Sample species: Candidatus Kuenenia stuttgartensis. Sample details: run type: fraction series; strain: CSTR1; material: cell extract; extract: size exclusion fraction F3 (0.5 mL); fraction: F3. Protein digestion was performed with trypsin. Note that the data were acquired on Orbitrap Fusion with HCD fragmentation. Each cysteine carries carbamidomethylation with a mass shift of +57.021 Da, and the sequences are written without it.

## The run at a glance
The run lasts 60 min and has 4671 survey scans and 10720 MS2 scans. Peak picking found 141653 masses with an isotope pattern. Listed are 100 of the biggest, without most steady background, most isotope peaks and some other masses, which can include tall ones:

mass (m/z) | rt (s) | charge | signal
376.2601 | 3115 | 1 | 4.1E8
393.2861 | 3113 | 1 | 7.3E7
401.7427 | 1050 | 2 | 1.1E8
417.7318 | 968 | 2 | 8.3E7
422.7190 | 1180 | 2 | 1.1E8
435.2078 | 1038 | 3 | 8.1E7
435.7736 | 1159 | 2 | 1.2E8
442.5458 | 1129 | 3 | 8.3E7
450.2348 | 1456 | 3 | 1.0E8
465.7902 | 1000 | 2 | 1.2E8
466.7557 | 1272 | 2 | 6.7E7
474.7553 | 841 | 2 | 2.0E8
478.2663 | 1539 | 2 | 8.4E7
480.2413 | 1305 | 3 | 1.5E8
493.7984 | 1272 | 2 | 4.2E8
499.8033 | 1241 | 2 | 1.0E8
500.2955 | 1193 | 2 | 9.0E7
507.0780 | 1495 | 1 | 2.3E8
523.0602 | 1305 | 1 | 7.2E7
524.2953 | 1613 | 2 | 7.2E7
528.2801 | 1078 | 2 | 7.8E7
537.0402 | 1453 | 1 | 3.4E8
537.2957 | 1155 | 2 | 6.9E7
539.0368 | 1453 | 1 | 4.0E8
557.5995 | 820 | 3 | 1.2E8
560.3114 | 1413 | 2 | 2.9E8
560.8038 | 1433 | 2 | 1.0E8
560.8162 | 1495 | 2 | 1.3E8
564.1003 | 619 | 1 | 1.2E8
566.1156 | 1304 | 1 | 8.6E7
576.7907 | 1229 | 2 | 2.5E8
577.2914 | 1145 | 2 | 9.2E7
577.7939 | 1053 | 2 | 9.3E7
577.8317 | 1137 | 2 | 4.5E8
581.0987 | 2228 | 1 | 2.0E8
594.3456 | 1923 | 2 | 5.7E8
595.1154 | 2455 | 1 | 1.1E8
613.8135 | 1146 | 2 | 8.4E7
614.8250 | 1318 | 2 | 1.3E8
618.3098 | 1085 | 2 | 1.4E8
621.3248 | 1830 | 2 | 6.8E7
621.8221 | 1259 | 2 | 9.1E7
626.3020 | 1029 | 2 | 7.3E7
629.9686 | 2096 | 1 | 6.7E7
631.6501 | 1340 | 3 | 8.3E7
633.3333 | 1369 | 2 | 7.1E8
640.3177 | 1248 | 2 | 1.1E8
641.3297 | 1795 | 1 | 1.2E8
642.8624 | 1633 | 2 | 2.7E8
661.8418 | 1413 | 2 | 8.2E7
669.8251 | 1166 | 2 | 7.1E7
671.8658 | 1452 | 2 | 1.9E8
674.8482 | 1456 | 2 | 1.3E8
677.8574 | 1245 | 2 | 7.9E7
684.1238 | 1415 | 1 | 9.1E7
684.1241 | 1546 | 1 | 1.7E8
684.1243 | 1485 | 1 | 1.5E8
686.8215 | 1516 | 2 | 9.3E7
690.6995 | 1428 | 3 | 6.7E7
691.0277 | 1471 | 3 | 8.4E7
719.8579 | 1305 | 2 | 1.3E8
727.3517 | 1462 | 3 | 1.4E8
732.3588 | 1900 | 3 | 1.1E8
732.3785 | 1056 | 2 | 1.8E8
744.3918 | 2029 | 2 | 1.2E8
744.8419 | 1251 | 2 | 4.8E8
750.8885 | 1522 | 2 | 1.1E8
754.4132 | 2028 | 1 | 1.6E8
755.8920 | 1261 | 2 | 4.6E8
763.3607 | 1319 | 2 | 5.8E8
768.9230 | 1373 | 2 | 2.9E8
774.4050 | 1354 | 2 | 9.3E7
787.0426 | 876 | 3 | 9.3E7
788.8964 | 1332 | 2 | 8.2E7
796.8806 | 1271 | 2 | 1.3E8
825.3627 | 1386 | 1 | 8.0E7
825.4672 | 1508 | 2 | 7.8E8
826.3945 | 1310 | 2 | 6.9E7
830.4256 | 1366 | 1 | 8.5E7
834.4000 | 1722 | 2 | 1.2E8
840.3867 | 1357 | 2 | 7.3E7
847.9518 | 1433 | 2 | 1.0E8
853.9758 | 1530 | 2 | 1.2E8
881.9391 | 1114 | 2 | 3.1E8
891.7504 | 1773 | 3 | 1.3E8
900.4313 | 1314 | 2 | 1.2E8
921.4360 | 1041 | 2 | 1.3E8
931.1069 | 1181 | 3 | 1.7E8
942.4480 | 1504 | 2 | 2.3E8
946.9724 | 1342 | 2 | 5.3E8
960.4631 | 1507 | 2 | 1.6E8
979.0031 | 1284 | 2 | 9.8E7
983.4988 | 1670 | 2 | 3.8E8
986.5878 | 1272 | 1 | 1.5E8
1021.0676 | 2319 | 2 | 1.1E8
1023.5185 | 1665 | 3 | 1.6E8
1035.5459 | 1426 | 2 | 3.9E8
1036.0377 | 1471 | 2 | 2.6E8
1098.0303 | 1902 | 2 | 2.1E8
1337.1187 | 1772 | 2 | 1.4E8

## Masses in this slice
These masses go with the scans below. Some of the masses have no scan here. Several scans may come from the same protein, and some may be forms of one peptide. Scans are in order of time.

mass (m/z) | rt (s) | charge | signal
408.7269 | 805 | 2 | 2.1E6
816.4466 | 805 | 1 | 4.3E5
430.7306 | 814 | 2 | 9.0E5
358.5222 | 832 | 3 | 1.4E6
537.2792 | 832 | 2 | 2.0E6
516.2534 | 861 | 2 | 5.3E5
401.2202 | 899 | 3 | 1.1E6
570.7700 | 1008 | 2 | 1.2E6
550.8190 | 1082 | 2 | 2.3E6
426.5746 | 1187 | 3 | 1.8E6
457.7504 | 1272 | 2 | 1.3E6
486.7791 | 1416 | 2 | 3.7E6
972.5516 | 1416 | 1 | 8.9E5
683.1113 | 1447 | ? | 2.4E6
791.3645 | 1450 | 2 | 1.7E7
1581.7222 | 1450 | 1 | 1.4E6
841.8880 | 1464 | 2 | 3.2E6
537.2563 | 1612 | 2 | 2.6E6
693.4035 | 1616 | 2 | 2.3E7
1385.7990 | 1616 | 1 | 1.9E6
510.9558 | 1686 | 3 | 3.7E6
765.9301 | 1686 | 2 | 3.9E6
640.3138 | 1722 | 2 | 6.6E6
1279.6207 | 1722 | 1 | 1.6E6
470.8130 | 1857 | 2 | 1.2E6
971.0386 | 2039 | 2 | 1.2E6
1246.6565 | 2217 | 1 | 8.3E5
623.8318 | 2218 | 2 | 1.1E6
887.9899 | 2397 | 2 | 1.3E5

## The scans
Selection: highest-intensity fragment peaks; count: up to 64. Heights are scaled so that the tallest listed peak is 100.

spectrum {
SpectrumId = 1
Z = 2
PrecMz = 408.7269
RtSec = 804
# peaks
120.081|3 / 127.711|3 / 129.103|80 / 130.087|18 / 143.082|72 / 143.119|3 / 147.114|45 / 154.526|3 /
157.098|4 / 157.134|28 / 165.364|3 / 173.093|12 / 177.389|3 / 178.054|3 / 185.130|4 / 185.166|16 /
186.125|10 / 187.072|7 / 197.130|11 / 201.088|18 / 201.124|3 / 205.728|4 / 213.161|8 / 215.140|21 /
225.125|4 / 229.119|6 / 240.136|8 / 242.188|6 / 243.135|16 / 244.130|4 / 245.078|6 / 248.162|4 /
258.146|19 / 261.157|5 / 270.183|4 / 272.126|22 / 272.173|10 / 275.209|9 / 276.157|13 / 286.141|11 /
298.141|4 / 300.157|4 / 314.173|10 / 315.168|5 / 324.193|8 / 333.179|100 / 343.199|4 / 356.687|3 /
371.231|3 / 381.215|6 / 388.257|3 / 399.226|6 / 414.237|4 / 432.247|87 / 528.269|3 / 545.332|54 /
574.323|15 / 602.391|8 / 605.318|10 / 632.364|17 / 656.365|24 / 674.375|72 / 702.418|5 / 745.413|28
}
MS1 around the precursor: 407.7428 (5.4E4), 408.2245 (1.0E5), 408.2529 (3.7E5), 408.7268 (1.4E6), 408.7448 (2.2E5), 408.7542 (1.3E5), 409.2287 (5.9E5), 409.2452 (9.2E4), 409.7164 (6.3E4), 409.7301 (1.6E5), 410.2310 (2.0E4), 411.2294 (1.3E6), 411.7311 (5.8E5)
Peptide candidates:
  AAEIVGEK 99%
From: Large ribosomal subunit protein uL18 (rplR, Q1Q160, Kuenenia stuttgartiensis)
Peaks accounted for: 129.103 is y1-H2O | 130.087 is y1-NH3 | 143.082 is b2 | 147.114 is y1 | 157.098 is int VG | 173.093 is int AE-CO | 185.166 is int IV-CO | 187.072 is int GE | 201.088 is int AE | 213.161 is int IV | 215.140 is int EI-CO | 225.125 is int EI-H2O | 243.135 is int EI | 244.130 is a3 | 258.146 is y2-H2O | 270.183 is int IVG | 272.126 is b3 | 276.157 is y2 | 286.141 is int VGE | 314.173 is int AEI | 315.168 is y3-H2O | 333.179 is y3 | 399.226 is int EIVG | 414.237 is y4-H2O | 432.247 is y4 | 545.332 is y5 | 656.365 is y6-H2O | 674.375 is y6 | 745.413 is y7

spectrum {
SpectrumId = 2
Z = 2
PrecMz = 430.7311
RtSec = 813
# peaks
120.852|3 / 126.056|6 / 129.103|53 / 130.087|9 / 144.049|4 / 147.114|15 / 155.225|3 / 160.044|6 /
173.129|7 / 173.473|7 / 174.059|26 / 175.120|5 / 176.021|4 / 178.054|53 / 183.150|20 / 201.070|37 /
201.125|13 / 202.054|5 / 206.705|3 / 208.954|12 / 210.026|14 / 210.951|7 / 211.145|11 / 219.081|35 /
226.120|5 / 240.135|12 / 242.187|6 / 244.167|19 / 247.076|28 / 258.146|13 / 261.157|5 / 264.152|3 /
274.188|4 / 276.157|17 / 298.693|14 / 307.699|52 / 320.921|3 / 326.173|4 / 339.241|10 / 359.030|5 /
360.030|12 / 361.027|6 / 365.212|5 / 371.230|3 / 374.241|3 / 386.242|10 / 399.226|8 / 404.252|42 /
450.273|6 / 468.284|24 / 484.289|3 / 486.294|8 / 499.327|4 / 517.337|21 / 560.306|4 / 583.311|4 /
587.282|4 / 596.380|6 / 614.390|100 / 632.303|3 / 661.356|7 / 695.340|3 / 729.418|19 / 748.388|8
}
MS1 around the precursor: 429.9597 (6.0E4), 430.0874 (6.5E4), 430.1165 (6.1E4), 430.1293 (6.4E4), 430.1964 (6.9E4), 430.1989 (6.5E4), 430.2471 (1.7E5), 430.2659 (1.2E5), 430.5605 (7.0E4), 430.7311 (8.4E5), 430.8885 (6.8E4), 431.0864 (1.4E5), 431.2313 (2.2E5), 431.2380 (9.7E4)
Peptide candidates:
  MDPIKEK 99%
From: Large ribosomal subunit protein uL18 (rplR, Q1Q160, Kuenenia stuttgartiensis)
Peaks accounted for: 129.103 is y1-H2O | 130.087 is y1-NH3 | 147.114 is y1 | 183.150 is int PI-CO | 211.145 is int PI | 219.081 is a2 | 242.187 is int IK | 247.076 is b2 | 258.146 is y2-H2O | 276.157 is y2 | 298.693 is y5-H2O 2+ | 307.699 is y5 2+ | 326.173 is int DPI | 339.241 is int PIK | 365.212 is y6 2+ | 371.230 is int IKE | 386.242 is y3-H2O | 404.252 is y3 | 468.284 is int PIKE | 499.327 is y4-H2O | 517.337 is y4 | 596.380 is y5-H2O | 614.390 is y5 | 729.418 is y6

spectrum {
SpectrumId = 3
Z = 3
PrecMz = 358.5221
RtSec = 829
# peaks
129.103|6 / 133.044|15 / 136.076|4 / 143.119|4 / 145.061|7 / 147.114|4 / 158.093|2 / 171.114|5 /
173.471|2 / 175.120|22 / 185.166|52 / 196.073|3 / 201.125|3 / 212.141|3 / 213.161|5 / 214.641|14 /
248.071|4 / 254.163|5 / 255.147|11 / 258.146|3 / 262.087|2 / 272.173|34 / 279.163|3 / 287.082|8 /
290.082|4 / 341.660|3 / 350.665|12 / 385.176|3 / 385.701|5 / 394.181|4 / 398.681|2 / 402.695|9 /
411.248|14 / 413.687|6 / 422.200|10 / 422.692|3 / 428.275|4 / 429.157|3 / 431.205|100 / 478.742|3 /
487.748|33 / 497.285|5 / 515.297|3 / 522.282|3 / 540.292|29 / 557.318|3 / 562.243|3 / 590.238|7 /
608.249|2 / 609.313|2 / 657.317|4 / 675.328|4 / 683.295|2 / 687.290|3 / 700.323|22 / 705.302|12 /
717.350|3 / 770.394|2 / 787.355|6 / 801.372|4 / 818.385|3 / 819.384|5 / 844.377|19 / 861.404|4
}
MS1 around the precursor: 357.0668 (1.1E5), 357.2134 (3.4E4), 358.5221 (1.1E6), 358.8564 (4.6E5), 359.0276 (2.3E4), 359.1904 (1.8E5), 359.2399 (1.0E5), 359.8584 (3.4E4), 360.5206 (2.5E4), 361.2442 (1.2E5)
Peptide candidates:
  VIGSCERPR 99%
From: Large ribosomal subunit protein uL18 (rplR, Q1Q160, Kuenenia stuttgartiensis)
Peaks accounted for: 133.044 is immonium C(cam) | 143.119 is int IG-CO | 145.061 is int GS | 158.093 is y1-NH3 | 171.114 is int IG | 175.120 is y1 | 185.166 is a2 | 213.161 is b2 | 214.641 is y3 2+ | 248.071 is int SC | 254.163 is y2-H2O | 255.147 is y2-NH3 | 258.146 is int IGS | 262.087 is int CE-CO | 272.173 is y2 | 279.163 is y4 2+ | 290.082 is int CE | 350.665 is y5-NH3 2+ | 394.181 is y6-NH3 2+ | 402.695 is y6 2+ | 411.248 is y3-NH3 | 422.200 is y7-H2O 2+ | 422.692 is y7-NH3 2+ | 428.275 is y3 | 431.205 is y7 2+ | 478.742 is y8-H2O 2+ | 487.748 is y8 2+ | 540.292 is y4-NH3 | 557.318 is y4 | 700.323 is y5-NH3 | 717.350 is y5 | 787.355 is y6-NH3 | 844.377 is y7-NH3 | 861.404 is y7

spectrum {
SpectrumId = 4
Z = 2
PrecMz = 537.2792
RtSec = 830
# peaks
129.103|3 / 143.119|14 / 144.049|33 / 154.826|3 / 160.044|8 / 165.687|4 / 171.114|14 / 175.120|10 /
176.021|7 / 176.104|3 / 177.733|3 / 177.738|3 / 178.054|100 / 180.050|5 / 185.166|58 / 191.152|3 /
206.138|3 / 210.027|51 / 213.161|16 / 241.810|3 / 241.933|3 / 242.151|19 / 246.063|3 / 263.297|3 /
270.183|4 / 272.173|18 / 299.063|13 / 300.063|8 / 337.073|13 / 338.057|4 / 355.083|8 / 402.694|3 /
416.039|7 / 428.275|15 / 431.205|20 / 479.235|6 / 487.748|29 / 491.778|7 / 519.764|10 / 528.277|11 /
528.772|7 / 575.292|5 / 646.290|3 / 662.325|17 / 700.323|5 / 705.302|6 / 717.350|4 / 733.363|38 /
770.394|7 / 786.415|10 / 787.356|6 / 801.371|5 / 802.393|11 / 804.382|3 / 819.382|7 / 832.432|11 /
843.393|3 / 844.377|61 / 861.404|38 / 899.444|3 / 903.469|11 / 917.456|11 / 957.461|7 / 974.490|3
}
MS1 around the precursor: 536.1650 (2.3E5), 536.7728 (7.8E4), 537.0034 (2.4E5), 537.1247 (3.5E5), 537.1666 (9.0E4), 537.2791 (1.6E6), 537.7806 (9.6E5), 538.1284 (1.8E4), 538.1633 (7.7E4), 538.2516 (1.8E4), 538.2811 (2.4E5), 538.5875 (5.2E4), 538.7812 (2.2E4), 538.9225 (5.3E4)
The same neutral mass as scan 3, at another charge and at about the same time. Shared peaks include that scan's y1, y2, y3, y5, y6 2+, y7, y7 2+ and y8 2+.
Peptide candidates:
  VIGSCERPR 99%
From: Large ribosomal subunit protein uL18 (rplR, Q1Q160, Kuenenia stuttgartiensis)
Peaks accounted for: 143.119 is int IG-CO | 171.114 is int IG | 175.120 is y1 | 185.166 is a2 | 213.161 is b2 | 270.183 is b3 | 272.173 is y2 | 402.694 is y6 2+ | 428.275 is y3 | 431.205 is y7 2+ | 479.235 is y8-NH3 2+ | 487.748 is y8 2+ | 528.277 is precursor-H2O 2+ | 528.772 is precursor-NH3 2+ | 646.290 is b6 | 700.323 is y5-NH3 | 717.350 is y5 | 787.356 is y6-NH3 | 802.393 is b7 | 804.382 is y6 | 843.393 is y7-H2O | 844.377 is y7-NH3 | 861.404 is y7 | 899.444 is b8 | 957.461 is y8-NH3 | 974.490 is y8

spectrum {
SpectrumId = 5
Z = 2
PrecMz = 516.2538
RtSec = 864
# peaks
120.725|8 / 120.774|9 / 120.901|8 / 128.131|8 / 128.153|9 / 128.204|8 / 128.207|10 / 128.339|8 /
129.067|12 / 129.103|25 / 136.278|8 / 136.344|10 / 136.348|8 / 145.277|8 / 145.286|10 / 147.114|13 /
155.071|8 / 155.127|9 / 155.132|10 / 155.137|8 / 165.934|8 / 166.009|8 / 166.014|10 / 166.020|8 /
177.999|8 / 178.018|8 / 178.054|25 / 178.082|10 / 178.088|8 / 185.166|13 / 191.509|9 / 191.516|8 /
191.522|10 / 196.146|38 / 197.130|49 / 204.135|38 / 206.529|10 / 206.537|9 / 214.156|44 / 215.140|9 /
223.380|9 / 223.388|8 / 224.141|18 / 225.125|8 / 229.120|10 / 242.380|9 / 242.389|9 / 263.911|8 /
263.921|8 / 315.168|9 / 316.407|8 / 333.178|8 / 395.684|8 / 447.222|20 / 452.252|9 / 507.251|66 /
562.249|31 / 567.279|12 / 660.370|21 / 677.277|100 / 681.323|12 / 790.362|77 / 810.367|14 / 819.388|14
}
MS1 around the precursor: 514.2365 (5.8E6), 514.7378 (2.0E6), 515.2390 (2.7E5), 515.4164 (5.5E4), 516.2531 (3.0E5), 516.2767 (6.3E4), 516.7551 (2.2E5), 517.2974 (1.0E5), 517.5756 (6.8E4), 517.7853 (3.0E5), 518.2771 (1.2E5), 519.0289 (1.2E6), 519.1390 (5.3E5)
Peptide candidates:
  QIIDDNEGK 99%
From: Large ribosomal subunit protein uL18 (rplR, Q1Q160, Kuenenia stuttgartiensis)
Peaks accounted for: 129.103 is y1-H2O | 147.114 is y1 | 204.135 is y2 | 214.156 is a2 | 224.141 is b2-H2O | 225.125 is b2-NH3 | 229.120 is int ID | 315.168 is y3-H2O | 333.178 is y3 | 395.684 is y7 2+ | 447.222 is y4 | 452.252 is b4-H2O | 507.251 is precursor-H2O 2+ | 562.249 is y5 | 567.279 is b5-H2O | 677.277 is y6 | 681.323 is b6-H2O | 790.362 is y7 | 810.367 is b7-H2O

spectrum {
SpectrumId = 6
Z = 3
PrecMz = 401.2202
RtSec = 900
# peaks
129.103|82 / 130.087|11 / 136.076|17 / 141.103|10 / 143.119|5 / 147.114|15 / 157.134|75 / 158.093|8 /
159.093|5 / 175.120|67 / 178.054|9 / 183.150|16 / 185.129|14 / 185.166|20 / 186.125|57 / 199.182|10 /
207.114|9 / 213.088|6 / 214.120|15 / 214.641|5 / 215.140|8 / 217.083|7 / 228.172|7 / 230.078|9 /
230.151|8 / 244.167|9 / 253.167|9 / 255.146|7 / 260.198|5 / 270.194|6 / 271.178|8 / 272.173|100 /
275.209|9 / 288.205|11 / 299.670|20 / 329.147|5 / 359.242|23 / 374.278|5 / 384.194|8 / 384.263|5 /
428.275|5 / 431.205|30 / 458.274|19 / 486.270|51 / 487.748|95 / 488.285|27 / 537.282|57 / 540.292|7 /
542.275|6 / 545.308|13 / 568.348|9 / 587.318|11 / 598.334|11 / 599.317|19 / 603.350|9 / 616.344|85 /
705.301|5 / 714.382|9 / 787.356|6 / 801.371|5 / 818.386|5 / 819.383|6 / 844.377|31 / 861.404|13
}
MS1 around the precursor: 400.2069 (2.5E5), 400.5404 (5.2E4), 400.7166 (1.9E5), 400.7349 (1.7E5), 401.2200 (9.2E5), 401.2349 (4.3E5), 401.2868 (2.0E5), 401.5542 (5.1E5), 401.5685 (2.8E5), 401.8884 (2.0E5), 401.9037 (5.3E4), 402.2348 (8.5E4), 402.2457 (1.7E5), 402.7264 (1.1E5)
Against scan 3, this peptide measures about 128.09 Da heavier. The peaks in common include that scan's y1, y2, y3, y3 2+, y7, y7 2+ and y8 2+.
Peptide candidates:
  KVIGSCERPR 99%
From: Large ribosomal subunit protein uL18 (rplR, Q1Q160, Kuenenia stuttgartiensis)
Peaks accounted for: 158.093 is y1-NH3 | 175.120 is y1 | 214.641 is y3 2+ | 228.172 is b2 | 255.146 is y2-NH3 | 272.173 is y2 | 428.275 is y3 | 431.205 is y7 2+ | 487.748 is y8 2+ | 537.282 is y9 2+ | 540.292 is y4-NH3 | 787.356 is y6-NH3 | 844.377 is y7-NH3 | 861.404 is y7

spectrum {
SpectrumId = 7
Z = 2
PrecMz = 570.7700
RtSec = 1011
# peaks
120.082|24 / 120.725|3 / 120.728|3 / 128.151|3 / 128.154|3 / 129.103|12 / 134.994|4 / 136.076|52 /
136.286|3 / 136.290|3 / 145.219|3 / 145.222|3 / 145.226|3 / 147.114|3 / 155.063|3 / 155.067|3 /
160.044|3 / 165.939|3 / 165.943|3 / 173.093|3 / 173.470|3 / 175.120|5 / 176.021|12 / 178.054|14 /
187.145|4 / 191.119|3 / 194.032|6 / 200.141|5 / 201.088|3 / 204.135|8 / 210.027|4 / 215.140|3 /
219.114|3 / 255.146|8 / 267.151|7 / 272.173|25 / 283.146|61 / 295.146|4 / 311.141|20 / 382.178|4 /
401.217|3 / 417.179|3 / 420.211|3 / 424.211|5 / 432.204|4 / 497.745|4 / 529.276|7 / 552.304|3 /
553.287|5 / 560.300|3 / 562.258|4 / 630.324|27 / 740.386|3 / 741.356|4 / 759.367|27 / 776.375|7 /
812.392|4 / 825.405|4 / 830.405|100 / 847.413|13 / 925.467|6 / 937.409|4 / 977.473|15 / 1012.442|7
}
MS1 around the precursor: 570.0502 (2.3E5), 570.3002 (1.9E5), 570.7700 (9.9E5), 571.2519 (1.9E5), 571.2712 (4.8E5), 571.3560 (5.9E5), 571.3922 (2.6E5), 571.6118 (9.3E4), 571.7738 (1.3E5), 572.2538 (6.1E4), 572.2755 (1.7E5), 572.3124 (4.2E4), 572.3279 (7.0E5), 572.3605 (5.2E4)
Peptide candidates:
  YFAETQEPR 99%
From: Similar to ubiquinone biosynthesis protein UbiB (ubiB, Q1Q4J0, Kuenenia stuttgartiensis)
Peaks accounted for: 120.082 is immonium F | 136.076 is immonium Y | 173.093 is int AE-CO | 175.120 is y1 | 191.119 is int FA-CO | 201.088 is int AE | 219.114 is int FA | 255.146 is y2-NH3 | 272.173 is y2 | 283.146 is a2 | 311.141 is b2 | 382.178 is b3 | 401.217 is y3 | 529.276 is y4 | 562.258 is precursor-NH3 2+ | 630.324 is y5 | 741.356 is y6-H2O | 759.367 is y6 | 812.392 is y7-H2O | 830.405 is y7 | 977.473 is y8

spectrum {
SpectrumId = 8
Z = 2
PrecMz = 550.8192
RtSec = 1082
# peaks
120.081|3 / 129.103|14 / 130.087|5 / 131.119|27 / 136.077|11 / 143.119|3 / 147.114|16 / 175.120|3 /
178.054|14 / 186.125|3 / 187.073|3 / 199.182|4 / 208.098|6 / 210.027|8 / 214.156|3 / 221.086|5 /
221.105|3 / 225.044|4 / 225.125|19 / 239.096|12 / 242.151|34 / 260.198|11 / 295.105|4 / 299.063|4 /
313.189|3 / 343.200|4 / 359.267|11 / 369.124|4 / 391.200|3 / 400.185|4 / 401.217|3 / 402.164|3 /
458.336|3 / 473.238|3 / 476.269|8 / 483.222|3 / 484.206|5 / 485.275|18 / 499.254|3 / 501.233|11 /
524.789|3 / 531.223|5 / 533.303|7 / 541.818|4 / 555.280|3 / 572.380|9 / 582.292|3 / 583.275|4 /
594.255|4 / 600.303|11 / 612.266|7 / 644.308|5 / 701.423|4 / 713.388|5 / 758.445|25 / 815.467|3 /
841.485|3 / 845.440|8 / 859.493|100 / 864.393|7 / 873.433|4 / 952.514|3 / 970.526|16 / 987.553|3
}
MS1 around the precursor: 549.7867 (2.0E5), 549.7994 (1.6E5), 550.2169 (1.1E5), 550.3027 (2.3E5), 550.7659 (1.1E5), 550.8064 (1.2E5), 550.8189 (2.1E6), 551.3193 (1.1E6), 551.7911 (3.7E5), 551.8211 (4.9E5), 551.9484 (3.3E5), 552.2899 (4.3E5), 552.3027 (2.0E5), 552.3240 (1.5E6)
Peptide candidates:
  LQTGENVVIK 99%
From: Similar to ubiquinone biosynthesis protein UbiB (ubiB, Q1Q4J0, Kuenenia stuttgartiensis)
Peaks accounted for: 129.103 is y1-H2O | 130.087 is y1-NH3 | 147.114 is y1 | 187.073 is int GE | 214.156 is a2 | 225.125 is b2-NH3 | 242.151 is b2 | 260.198 is y2 | 313.189 is int NVV | 343.200 is b3 | 359.267 is y3 | 400.185 is int GENV | 402.164 is int TGEN | 458.336 is y4 | 485.275 is y9-H2O 2+ | 541.818 is precursor-H2O 2+ | 572.380 is y5 | 701.423 is y6 | 758.445 is y7 | 841.485 is y8-H2O | 859.493 is y8 | 970.526 is y9-NH3 | 987.553 is y9

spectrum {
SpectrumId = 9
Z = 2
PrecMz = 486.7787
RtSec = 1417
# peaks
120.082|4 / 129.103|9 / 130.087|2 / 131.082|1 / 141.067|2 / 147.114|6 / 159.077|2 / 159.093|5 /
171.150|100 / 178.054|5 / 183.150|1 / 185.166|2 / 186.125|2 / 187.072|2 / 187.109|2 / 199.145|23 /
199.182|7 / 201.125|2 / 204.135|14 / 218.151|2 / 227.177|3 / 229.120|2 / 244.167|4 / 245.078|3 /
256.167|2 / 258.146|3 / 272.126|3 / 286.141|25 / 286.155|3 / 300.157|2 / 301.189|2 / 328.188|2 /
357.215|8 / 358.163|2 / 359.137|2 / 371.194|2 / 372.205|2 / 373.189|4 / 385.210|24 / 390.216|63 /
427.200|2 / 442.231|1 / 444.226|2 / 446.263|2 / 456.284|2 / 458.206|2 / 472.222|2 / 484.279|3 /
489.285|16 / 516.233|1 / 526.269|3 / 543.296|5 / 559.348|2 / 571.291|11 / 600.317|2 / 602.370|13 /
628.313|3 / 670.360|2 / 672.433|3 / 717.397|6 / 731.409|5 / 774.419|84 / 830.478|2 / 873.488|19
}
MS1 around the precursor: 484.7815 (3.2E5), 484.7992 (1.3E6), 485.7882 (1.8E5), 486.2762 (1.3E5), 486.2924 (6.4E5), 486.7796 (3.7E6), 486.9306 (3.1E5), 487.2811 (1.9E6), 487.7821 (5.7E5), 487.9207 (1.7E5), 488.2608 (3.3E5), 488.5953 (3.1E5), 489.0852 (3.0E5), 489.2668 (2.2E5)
Peptide candidates:
  VVGDIVWGK 99%
From: Putative subunit 1 of alternative cytochrome bd quinol oxidase (CydA) (cydA, Q1PZE5, Kuenenia stuttgartiensis)
Peaks accounted for: 129.103 is y1-H2O | 130.087 is y1-NH3 | 147.114 is y1 | 159.093 is immonium W | 171.150 is a2 | 186.125 is y2-H2O | 187.109 is y2-NH3 | 199.145 is b2 | 201.125 is int DI-CO | 204.135 is y2 | 229.120 is int DI | 256.167 is b3 | 272.126 is int VGD | 286.141 is int GDI | 286.155 is int VW | 328.188 is int DIV | 371.194 is b4 | 372.205 is y3-H2O | 373.189 is y3-NH3 | 385.210 is int VGDI | 390.216 is y3 | 456.284 is a5 | 484.279 is b5 | 489.285 is y4 | 602.370 is y5 | 717.397 is y6 | 774.419 is y7 | 873.488 is y8

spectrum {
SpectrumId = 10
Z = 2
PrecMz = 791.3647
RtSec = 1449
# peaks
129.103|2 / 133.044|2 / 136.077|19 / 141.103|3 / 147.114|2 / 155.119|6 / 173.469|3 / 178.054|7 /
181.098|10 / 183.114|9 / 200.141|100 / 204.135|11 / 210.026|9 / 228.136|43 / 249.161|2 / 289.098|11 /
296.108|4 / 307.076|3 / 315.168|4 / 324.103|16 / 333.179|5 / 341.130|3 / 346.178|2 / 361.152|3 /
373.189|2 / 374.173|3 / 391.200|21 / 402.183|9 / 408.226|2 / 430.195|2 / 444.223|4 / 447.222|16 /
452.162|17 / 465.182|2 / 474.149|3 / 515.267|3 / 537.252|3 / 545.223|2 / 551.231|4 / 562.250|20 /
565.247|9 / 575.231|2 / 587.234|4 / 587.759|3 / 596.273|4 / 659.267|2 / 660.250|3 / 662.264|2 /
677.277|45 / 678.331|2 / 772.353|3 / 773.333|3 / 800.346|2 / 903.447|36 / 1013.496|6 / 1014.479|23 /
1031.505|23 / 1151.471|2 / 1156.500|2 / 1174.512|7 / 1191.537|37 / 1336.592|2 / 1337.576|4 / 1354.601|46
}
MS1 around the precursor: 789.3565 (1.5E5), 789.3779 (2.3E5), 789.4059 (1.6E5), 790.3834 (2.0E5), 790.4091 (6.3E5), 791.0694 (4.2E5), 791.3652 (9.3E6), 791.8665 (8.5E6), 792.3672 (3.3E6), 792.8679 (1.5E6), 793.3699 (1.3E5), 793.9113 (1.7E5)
Compared with scan 5, this peptide measures about 550.22 Da heavier. Shared peaks include scan 5's y1, y2, y3, y4, y5 and y6.
Peptide candidates:
  NIYCQIIDDNEGK 99%
From: Large ribosomal subunit protein uL18 (rplR, Q1Q160, Kuenenia stuttgartiensis)
Peaks accounted for: 129.103 is y1-H2O | 133.044 is immonium C(cam) | 136.077 is immonium Y | 147.114 is y1 | 200.141 is a2 | 204.135 is y2 | 228.136 is b2 | 289.098 is int CQ | 296.108 is int YC-CO | 315.168 is y3-H2O | 324.103 is int YC | 333.179 is y3 | 373.189 is b3-H2O | 374.173 is b3-NH3 | 391.200 is b3 | 402.183 is int CQI | 430.195 is y4-NH3 | 447.222 is y4 | 452.162 is int YCQ | 474.149 is int DDNE | 515.267 is int CQII | 545.223 is y5-NH3 | 551.231 is b4 | 562.250 is y5 | 565.247 is int IYCQ | 587.759 is y10-NH3 2+ | 596.273 is y10 2+ | 659.267 is y6-H2O | 660.250 is y6-NH3 | 662.264 is b5-NH3 | 677.277 is y6 | 772.353 is y7-H2O | 773.333 is y7-NH3 | 903.447 is y8 | 1013.496 is y9-H2O | 1014.479 is y9-NH3 | 1031.505 is y9 | 1174.512 is y10-NH3 | 1191.537 is y10 | 1336.592 is y11-H2O | 1337.576 is y11-NH3 | 1354.601 is y11

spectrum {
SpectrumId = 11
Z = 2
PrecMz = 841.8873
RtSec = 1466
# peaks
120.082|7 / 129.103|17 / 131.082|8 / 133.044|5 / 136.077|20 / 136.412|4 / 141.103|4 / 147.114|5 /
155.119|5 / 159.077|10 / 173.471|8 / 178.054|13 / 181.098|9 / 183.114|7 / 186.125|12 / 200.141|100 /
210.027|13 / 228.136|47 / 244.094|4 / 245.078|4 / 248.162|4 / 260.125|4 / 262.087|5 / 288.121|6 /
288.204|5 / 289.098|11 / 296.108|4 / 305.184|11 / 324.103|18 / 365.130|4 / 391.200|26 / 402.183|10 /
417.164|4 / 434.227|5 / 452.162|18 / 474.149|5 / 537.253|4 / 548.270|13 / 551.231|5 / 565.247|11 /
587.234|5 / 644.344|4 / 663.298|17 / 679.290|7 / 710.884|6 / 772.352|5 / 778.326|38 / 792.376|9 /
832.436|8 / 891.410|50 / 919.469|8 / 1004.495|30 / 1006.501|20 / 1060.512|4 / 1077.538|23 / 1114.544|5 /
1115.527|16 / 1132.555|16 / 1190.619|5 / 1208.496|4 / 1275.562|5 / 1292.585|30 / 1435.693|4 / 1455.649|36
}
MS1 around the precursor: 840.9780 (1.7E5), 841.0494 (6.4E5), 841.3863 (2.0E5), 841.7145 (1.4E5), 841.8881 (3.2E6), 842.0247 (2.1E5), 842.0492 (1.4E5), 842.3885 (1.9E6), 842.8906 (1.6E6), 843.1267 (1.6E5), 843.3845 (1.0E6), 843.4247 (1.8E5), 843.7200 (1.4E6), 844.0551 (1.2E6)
Compared with scan 10, the neutral mass is about 101.05 Da heavier. Recurring here: that scan's b2, b3 and b4. Shifted by that mass: scan 10's y1 to 248.162 (y2 here), y2 to 305.184 (y3 here), y3 to 434.227 (y4 here), y4 to 548.270 (y5 here), y5 to 663.298 (y6 here).
Peptide candidates:
  NIYCQIIDDNEGKT 99%
From: Large ribosomal subunit protein uL18 (rplR, Q1Q160, Kuenenia stuttgartiensis)
Peaks accounted for: 133.044 is immonium C(cam) | 136.077 is immonium Y | 186.125 is int GK | 200.141 is a2 | 228.136 is b2 | 244.094 is int NE | 248.162 is y2 | 289.098 is int CQ | 296.108 is int YC-CO | 305.184 is y3 | 324.103 is int YC | 391.200 is b3 | 402.183 is int CQI | 434.227 is y4 | 452.162 is int YCQ | 474.149 is int DDNE | 548.270 is y5 | 551.231 is b4 | 565.247 is int IYCQ | 663.298 is y6 | 679.290 is b5 | 778.326 is y7 | 792.376 is b6 | 891.410 is y8 | 1004.495 is y9 | 1114.544 is y10-H2O | 1115.527 is y10-NH3 | 1132.555 is y10 | 1275.562 is y11-NH3 | 1292.585 is y11 | 1455.649 is y12

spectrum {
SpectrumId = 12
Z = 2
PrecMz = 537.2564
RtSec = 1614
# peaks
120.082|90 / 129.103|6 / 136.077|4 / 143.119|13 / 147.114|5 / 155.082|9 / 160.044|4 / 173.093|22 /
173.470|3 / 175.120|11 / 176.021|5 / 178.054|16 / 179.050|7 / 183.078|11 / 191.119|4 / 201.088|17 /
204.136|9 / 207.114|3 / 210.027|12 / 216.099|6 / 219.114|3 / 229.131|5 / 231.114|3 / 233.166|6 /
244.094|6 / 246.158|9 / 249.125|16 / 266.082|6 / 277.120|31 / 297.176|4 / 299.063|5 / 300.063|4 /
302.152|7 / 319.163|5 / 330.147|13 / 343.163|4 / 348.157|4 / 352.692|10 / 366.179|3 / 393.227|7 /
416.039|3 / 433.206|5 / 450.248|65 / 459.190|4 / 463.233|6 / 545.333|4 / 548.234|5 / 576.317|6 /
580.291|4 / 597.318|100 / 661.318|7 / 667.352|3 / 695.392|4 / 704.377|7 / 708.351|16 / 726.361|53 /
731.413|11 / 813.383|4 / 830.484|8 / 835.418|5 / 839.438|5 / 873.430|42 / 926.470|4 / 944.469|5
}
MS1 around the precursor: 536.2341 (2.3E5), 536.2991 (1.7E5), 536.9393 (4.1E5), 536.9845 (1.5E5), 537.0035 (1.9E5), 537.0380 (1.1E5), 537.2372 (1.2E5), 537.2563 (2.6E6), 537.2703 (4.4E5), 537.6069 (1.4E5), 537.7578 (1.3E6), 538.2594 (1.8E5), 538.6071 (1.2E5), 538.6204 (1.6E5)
Peptide candidates:
  EAFEFGFAR 99%
From: Uncharacterized protein (kustc1097, Q1PX87, Kuenenia stuttgartiensis)
Peaks accounted for: 120.082 is immonium F | 173.093 is a2 | 175.120 is y1 | 183.078 is b2-H2O | 191.119 is int AF-CO | 201.088 is b2 | 219.114 is int AF | 229.131 is y2-NH3 | 246.158 is y2 | 249.125 is int FE-CO | 277.120 is int FE | 330.147 is b3-H2O | 348.157 is b3 | 393.227 is y3 | 450.248 is y4 | 459.190 is b4-H2O | 580.291 is y5-NH3 | 597.318 is y5 | 708.351 is y6-H2O | 726.361 is y6 | 873.430 is y7 | 944.469 is y8

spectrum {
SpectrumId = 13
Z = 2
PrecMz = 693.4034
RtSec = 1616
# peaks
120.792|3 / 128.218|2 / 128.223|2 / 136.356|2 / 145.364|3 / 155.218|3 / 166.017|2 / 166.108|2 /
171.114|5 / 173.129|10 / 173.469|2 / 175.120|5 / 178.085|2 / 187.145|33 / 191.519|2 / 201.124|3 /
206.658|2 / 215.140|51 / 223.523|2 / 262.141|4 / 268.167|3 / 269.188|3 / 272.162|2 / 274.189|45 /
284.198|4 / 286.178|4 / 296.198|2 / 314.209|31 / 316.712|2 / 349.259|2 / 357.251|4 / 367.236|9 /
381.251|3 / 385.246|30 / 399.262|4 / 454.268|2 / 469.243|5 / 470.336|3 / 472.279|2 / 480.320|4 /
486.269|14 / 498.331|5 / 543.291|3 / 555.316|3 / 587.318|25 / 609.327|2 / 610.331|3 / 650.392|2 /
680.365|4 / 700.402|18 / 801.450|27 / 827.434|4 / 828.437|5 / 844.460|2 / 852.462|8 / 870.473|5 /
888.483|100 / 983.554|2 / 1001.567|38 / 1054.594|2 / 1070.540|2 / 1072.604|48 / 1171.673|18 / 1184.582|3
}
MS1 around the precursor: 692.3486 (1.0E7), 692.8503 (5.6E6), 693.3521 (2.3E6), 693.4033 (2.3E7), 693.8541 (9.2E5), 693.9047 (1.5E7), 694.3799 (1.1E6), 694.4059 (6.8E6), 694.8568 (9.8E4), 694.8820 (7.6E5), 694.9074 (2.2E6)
Peptide candidates:
  TLVAISTLTPDVR 99%
From: Large ribosomal subunit protein uL18 (rplR, Q1Q160, Kuenenia stuttgartiensis)
Peaks accounted for: 171.114 is int VA | 173.129 is int IS-CO | 175.120 is y1 | 187.145 is a2 | 201.124 is int IS | 215.140 is b2 | 272.162 is int AIS | 274.189 is y2 | 284.198 is int LVA | 296.198 is b3-H2O | 314.209 is b3 | 357.251 is a4 | 367.236 is b4-H2O | 385.246 is b4 | 469.243 is y4-NH3 | 470.336 is a5 | 480.320 is b5-H2O | 486.269 is y4 | 498.331 is b5 | 587.318 is y5 | 700.402 is y6 | 801.450 is y7 | 870.473 is y8-H2O | 888.483 is y8 | 983.554 is y9-H2O | 1001.567 is y9 | 1054.594 is y10-H2O | 1072.604 is y10 | 1171.673 is y11

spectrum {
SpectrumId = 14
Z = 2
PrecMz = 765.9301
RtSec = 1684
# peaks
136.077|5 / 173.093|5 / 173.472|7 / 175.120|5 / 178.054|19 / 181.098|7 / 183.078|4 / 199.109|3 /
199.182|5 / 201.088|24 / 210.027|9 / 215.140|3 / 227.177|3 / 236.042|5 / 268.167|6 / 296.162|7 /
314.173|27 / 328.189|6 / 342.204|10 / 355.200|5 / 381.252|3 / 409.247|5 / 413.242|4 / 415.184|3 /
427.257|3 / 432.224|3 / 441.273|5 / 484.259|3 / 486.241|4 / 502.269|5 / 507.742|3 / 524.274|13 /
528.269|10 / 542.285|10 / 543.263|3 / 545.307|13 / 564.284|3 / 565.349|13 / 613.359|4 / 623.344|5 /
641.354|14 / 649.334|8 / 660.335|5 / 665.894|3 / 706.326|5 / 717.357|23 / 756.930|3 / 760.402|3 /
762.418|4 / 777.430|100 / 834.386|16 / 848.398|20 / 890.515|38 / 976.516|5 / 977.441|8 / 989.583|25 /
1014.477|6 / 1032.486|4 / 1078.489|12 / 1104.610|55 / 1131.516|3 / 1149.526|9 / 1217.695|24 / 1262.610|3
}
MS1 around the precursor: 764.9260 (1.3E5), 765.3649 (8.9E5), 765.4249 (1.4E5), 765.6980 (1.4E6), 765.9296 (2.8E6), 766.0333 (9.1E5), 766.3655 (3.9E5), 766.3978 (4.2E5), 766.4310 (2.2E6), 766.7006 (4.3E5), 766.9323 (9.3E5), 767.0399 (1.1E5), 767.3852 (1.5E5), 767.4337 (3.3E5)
Peptide candidates:
  EALLDVIPDVYRK 99%
From: ATP synthase subunit delta (atpH, A0A2C9CA50, Kuenenia stuttgartiensis)
Peaks accounted for: 136.077 is immonium Y | 173.093 is a2 | 183.078 is b2-H2O | 199.182 is int LL-CO | 201.088 is b2 | 227.177 is int LL | 296.162 is b3-H2O | 314.173 is b3 | 328.189 is int LDV | 342.204 is int LLD | 409.247 is b4-H2O | 413.242 is int ALLD | 427.257 is b4 | 441.273 is int LLDV | 524.274 is b5-H2O | 542.285 is b5 | 565.349 is y4 | 613.359 is a6 | 623.344 is b6-H2O | 641.354 is b6 | 665.894 is y11 2+ | 756.930 is precursor-H2O 2+ | 760.402 is y6-NH3 | 777.430 is y6 | 890.515 is y7 | 989.583 is y8 | 1104.610 is y9 | 1217.695 is y10

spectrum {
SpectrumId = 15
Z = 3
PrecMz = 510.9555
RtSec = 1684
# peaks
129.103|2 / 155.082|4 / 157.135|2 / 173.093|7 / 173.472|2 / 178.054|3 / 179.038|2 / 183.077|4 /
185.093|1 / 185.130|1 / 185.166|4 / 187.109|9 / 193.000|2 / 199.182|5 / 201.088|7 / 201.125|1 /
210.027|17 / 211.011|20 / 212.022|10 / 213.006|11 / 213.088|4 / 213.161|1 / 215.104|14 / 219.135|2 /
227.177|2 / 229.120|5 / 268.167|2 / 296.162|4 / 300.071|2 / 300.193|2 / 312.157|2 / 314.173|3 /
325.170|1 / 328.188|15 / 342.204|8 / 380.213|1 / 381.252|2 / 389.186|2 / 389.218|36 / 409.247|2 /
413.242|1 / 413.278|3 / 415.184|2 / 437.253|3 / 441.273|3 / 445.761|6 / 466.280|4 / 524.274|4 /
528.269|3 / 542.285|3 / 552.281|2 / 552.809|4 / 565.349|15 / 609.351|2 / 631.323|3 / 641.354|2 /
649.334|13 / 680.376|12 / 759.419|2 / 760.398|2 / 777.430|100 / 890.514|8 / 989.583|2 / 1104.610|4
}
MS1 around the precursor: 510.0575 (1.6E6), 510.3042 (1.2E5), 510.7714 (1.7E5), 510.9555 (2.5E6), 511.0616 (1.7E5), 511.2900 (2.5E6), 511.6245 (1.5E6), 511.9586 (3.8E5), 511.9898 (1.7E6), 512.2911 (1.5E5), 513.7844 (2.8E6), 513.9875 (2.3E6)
The same neutral mass as scan 14, in a different charge state and at about the same time. Recurring here: scan 14's b3, b5, b6, y4, y6, y7, y8 and y9.
Peptide candidates:
  EALLDVIPDVYRK 99%
From: ATP synthase subunit delta (atpH, A0A2C9CA50, Kuenenia stuttgartiensis)
Peaks accounted for: 129.103 is y1-H2O | 157.135 is int AL-CO | 173.093 is a2 | 183.077 is b2-H2O | 185.093 is int PD-CO | 185.130 is int AL | 185.166 is int VI-CO | 187.109 is int DV-CO | 199.182 is int LL-CO | 201.088 is b2 | 201.125 is int LD-CO | 213.088 is int PD | 213.161 is int VI | 215.104 is int DV | 227.177 is int LL | 229.120 is int LD | 296.162 is b3-H2O | 312.157 is int PDV | 314.173 is b3 | 328.188 is int LDV | 342.204 is int LLD | 380.213 is y6-H2O 2+ | 389.218 is y6 2+ | 409.247 is b4-H2O | 413.242 is int ALLD | 441.273 is int LLDV | 445.761 is y7 2+ | 466.280 is y3 | 524.274 is b5-H2O | 542.285 is b5 | 552.809 is y9 2+ | 565.349 is y4 | 609.351 is y10 2+ | 631.323 is int PDVYR | 641.354 is b6 | 680.376 is y5 | 759.419 is y6-H2O | 760.398 is y6-NH3 | 777.430 is y6 | 890.514 is y7 | 989.583 is y8 | 1104.610 is y9

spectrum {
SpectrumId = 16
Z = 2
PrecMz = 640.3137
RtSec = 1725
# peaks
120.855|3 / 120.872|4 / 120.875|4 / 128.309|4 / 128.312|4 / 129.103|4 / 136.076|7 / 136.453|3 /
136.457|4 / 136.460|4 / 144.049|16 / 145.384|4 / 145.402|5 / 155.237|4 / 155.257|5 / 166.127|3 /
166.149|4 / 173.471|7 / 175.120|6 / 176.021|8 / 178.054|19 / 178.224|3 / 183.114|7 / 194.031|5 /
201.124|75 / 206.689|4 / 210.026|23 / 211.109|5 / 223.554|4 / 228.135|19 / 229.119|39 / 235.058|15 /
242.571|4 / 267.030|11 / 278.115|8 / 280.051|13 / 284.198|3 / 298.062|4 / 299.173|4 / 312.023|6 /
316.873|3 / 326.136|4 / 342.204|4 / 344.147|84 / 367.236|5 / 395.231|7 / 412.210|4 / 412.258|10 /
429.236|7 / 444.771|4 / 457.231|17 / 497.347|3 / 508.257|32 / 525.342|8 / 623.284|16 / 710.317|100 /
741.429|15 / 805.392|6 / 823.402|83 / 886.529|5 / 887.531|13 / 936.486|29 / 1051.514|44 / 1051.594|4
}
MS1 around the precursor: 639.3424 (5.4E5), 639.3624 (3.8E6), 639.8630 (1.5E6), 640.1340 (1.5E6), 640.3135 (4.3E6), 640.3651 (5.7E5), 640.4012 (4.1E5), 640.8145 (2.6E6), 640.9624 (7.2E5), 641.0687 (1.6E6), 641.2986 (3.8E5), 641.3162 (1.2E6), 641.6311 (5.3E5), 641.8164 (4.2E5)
Peptide candidates:
  DLDLLSDTMTR 99%
From: ATP synthase subunit delta (atpH, A0A2C9CA50, Kuenenia stuttgartiensis)
Peaks accounted for: 175.120 is y1 | 201.124 is a2 | 211.109 is b2-H2O | 229.119 is b2 | 326.136 is b3-H2O | 342.204 is int LDL | 344.147 is b3 | 429.236 is a4 | 457.231 is b4 | 508.257 is y4 | 623.284 is y5 | 710.317 is y6 | 805.392 is y7-H2O | 823.402 is y7 | 936.486 is y8 | 1051.514 is y9

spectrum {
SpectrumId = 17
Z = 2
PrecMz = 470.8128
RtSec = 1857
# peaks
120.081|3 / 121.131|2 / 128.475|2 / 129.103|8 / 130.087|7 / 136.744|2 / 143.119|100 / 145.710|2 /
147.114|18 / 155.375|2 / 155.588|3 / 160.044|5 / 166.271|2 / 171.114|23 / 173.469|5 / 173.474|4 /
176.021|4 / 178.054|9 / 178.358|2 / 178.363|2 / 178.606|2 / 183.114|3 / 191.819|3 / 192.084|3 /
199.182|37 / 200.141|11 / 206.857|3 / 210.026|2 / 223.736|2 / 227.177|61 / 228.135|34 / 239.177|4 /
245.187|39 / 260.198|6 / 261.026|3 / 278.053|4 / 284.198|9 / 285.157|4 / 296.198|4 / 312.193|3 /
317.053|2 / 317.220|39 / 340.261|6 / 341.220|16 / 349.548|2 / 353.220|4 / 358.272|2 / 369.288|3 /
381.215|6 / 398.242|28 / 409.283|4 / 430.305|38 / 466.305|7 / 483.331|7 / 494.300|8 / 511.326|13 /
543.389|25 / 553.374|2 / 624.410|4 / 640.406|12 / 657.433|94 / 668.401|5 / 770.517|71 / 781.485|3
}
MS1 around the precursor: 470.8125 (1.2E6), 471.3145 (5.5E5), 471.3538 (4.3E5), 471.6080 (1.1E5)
Peptide candidates:
  GLINILGIK 99%
From: site-specific DNA-methyltransferase (cytosine-N(4)-specific) (KsCSTR_28030, A0A2C9CA35, Kuenenia stuttgartiensis)
Peaks accounted for: 129.103 is y1-H2O | 130.087 is y1-NH3 | 143.119 is a2 | 147.114 is y1 | 171.114 is b2 | 199.182 is int LI-CO | 200.141 is int IN-CO | 227.177 is int LI | 228.135 is int IN | 260.198 is y2 | 284.198 is b3 | 317.220 is y3 | 341.220 is int LIN | 381.215 is b4-NH3 | 398.242 is b4 | 430.305 is y4 | 483.331 is a5 | 494.300 is b5-NH3 | 511.326 is b5 | 543.389 is y5 | 624.410 is b6 | 640.406 is y6-NH3 | 657.433 is y6 | 770.517 is y7

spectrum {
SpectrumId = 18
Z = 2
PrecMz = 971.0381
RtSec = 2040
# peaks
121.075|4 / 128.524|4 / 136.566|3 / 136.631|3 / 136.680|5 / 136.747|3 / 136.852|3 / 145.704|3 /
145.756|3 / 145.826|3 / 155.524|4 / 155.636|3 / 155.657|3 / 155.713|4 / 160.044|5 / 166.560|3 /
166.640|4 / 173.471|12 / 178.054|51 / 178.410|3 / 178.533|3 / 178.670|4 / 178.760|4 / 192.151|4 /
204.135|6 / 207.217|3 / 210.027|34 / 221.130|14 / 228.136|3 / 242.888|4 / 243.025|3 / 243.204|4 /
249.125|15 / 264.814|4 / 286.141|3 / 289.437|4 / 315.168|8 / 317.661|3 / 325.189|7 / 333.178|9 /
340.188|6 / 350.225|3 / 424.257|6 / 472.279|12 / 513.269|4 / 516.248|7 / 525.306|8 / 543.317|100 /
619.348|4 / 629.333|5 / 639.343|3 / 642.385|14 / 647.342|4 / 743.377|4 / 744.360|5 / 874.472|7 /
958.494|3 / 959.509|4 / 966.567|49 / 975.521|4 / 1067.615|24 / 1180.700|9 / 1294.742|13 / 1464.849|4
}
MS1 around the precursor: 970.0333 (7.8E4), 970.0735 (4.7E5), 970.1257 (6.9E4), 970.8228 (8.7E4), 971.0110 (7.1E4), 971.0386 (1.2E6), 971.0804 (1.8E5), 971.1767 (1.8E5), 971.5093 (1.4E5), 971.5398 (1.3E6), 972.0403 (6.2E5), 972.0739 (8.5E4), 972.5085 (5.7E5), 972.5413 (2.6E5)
Peptide candidates:
  TFLDGLNLTPNIVPIEGK 99%
From: UspA domain-containing protein (KsCSTR_29220, Q1Q5U2, Kuenenia stuttgartiensis)
Peaks accounted for: 204.135 is y2 | 221.130 is a2 | 228.136 is int LN | 249.125 is b2 | 286.141 is int LDG | 315.168 is y3-H2O | 325.189 is int PNI | 333.178 is y3 | 340.188 is int PIE | 424.257 is int PNIV | 516.248 is b5-H2O | 525.306 is y5-H2O | 543.317 is y5 | 619.348 is a6 | 629.333 is b6-H2O | 642.385 is y6 | 647.342 is b6 | 743.377 is b7-H2O | 744.360 is b7-NH3 | 874.472 is b8 | 958.494 is b9-NH3 | 966.567 is y9 | 975.521 is b9 | 1067.615 is y10 | 1180.700 is y11 | 1294.742 is y12 | 1464.849 is y14

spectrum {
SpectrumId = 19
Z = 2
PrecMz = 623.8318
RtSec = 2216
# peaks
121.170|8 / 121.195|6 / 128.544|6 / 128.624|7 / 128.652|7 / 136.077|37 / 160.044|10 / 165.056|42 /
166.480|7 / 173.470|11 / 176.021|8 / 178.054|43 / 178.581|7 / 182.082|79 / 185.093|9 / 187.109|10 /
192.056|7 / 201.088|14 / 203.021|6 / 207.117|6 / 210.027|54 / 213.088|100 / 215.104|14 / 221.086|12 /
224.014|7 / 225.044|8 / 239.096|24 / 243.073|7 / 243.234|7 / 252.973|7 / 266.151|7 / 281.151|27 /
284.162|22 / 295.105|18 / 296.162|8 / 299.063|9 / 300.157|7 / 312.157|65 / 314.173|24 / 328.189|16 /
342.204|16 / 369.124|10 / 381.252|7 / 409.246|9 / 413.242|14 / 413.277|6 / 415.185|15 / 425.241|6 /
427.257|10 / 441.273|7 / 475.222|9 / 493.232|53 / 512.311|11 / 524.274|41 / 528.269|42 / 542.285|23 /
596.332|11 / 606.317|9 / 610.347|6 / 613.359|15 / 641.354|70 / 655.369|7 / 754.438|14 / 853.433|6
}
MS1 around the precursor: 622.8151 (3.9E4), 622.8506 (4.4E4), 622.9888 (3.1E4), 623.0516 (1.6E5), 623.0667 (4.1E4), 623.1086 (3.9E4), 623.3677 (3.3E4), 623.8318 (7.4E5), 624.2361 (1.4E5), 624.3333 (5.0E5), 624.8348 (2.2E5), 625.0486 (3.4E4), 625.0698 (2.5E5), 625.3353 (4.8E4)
Compared with scan 15, the neutral mass is about 284.20 Da lighter. The peaks in common include that scan's b2, b3, b5 and b6. Moved by the same mass: scan 15's y3 to 182.082 (y1 here), y4 to 281.151 (y2 here), y6 to 493.232 (y4 here), y7 to 606.317 (y5 here).
Peptide candidates:
  EALLDVIPDVY 99%
From: ATP synthase subunit delta (atpH, A0A2C9CA50, Kuenenia stuttgartiensis)
Peaks accounted for: 136.077 is immonium Y | 182.082 is y1 | 201.088 is b2 | 281.151 is y2 | 296.162 is b3-H2O | 312.157 is int PDV | 314.173 is b3 | 328.189 is int LDV | 342.204 is int LLD | 409.246 is b4-H2O | 413.242 is int ALLD | 425.241 is int DVIP | 427.257 is b4 | 441.273 is int LLDV | 475.222 is y4-H2O | 493.232 is y4 | 524.274 is b5-H2O | 542.285 is b5 | 606.317 is y5 | 613.359 is a6 | 641.354 is b6 | 754.438 is b7

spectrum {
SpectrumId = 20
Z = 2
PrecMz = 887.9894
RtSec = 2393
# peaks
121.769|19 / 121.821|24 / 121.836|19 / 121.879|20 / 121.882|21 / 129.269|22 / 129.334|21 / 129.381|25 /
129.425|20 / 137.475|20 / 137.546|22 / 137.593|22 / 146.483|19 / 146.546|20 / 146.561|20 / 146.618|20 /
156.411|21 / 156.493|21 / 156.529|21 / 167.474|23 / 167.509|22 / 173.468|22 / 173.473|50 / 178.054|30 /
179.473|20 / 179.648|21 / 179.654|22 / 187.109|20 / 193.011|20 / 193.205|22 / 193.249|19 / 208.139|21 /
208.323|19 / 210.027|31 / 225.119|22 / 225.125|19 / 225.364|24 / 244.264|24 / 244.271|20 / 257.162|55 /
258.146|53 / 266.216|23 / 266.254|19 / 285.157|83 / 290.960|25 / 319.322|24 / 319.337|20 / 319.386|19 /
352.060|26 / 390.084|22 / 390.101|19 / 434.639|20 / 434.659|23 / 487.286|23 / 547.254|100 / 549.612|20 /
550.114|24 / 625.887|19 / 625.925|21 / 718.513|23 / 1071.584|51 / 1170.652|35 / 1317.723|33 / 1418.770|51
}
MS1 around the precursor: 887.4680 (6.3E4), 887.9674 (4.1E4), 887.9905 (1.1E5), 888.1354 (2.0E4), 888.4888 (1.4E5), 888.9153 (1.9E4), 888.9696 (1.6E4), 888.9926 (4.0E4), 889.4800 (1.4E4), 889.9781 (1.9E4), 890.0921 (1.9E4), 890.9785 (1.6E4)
Peptide candidates:
  SVAVTFVNALLEVAADR 85%
From: ATP synthase subunit delta (atpH, A0A2C9CA50, Kuenenia stuttgartiensis)
Peaks accounted for: 187.109 is b2 | 258.146 is b3 | 1071.584 is y10 | 1170.652 is y11 | 1317.723 is y12 | 1418.770 is y13

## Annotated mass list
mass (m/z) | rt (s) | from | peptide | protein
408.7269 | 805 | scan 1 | AAEIVGEK | rplR
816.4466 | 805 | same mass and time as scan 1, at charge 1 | AAEIVGEK | rplR
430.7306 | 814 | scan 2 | MDPIKEK | rplR
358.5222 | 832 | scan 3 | VIGSCERPR | rplR
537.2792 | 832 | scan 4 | VIGSCERPR | rplR
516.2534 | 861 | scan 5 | QIIDDNEGK | rplR
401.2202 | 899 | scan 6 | KVIGSCERPR | rplR
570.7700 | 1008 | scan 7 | YFAETQEPR | ubiB
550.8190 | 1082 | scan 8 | LQTGENVVIK | ubiB
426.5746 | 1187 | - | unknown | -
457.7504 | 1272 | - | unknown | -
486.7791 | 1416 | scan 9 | VVGDIVWGK | cydA
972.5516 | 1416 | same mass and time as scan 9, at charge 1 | VVGDIVWGK | cydA
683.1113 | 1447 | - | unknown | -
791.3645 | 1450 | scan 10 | NIYCQIIDDNEGK | rplR
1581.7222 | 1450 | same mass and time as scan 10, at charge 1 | NIYCQIIDDNEGK | rplR
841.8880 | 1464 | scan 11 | NIYCQIIDDNEGKT | rplR
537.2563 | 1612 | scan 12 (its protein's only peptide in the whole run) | EAFEFGFAR | Uncharacterized protein (Q1PX87) (rests on one peptide)
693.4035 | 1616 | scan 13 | TLVAISTLTPDVR | rplR
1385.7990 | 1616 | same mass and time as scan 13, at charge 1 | TLVAISTLTPDVR | rplR
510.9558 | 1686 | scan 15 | EALLDVIPDVYRK | atpH
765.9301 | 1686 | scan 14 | EALLDVIPDVYRK | atpH
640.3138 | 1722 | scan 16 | DLDLLSDTMTR | atpH
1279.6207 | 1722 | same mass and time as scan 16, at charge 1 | DLDLLSDTMTR | atpH
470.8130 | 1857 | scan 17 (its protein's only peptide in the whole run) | GLINILGIK | site-specific DNA-methyltransferase (cytosine-N(4)-specific) (A0A2C9CA35) (rests on one peptide)
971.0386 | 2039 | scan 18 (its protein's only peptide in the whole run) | TFLDGLNLTPNIVPIEGK | UspA domain-containing protein (Q1Q5U2) (rests on one peptide)
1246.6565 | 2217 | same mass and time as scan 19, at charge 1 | EALLDVIPDVY | atpH
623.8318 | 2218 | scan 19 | EALLDVIPDVY | atpH
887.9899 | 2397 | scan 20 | SVAVTFVNALLEVAADR | atpH

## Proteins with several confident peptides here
- Scans 1, 2, 3, 4, 5, 6, 10, 11 and 13: 8 peptides of Large ribosomal subunit protein uL18 (rplR, Q1Q160, Kuenenia stuttgartiensis). These scans cover residues 1-7, 21-30, 39-64 and 75-82 of its 122 residues.
- Scans 7 and 8: 2 peptides of Similar to ubiquinone biosynthesis protein UbiB (ubiB, Q1Q4J0, Kuenenia stuttgartiensis). These scans cover residues 54-62 and 151-160 of its 562 residues.
- Scans 14, 15, 16, 19 and 20: 4 peptides of ATP synthase subunit delta (atpH, A0A2C9CA50, Kuenenia stuttgartiensis). These scans cover residues 5-21, 30-40 and 87-99 of its 182 residues.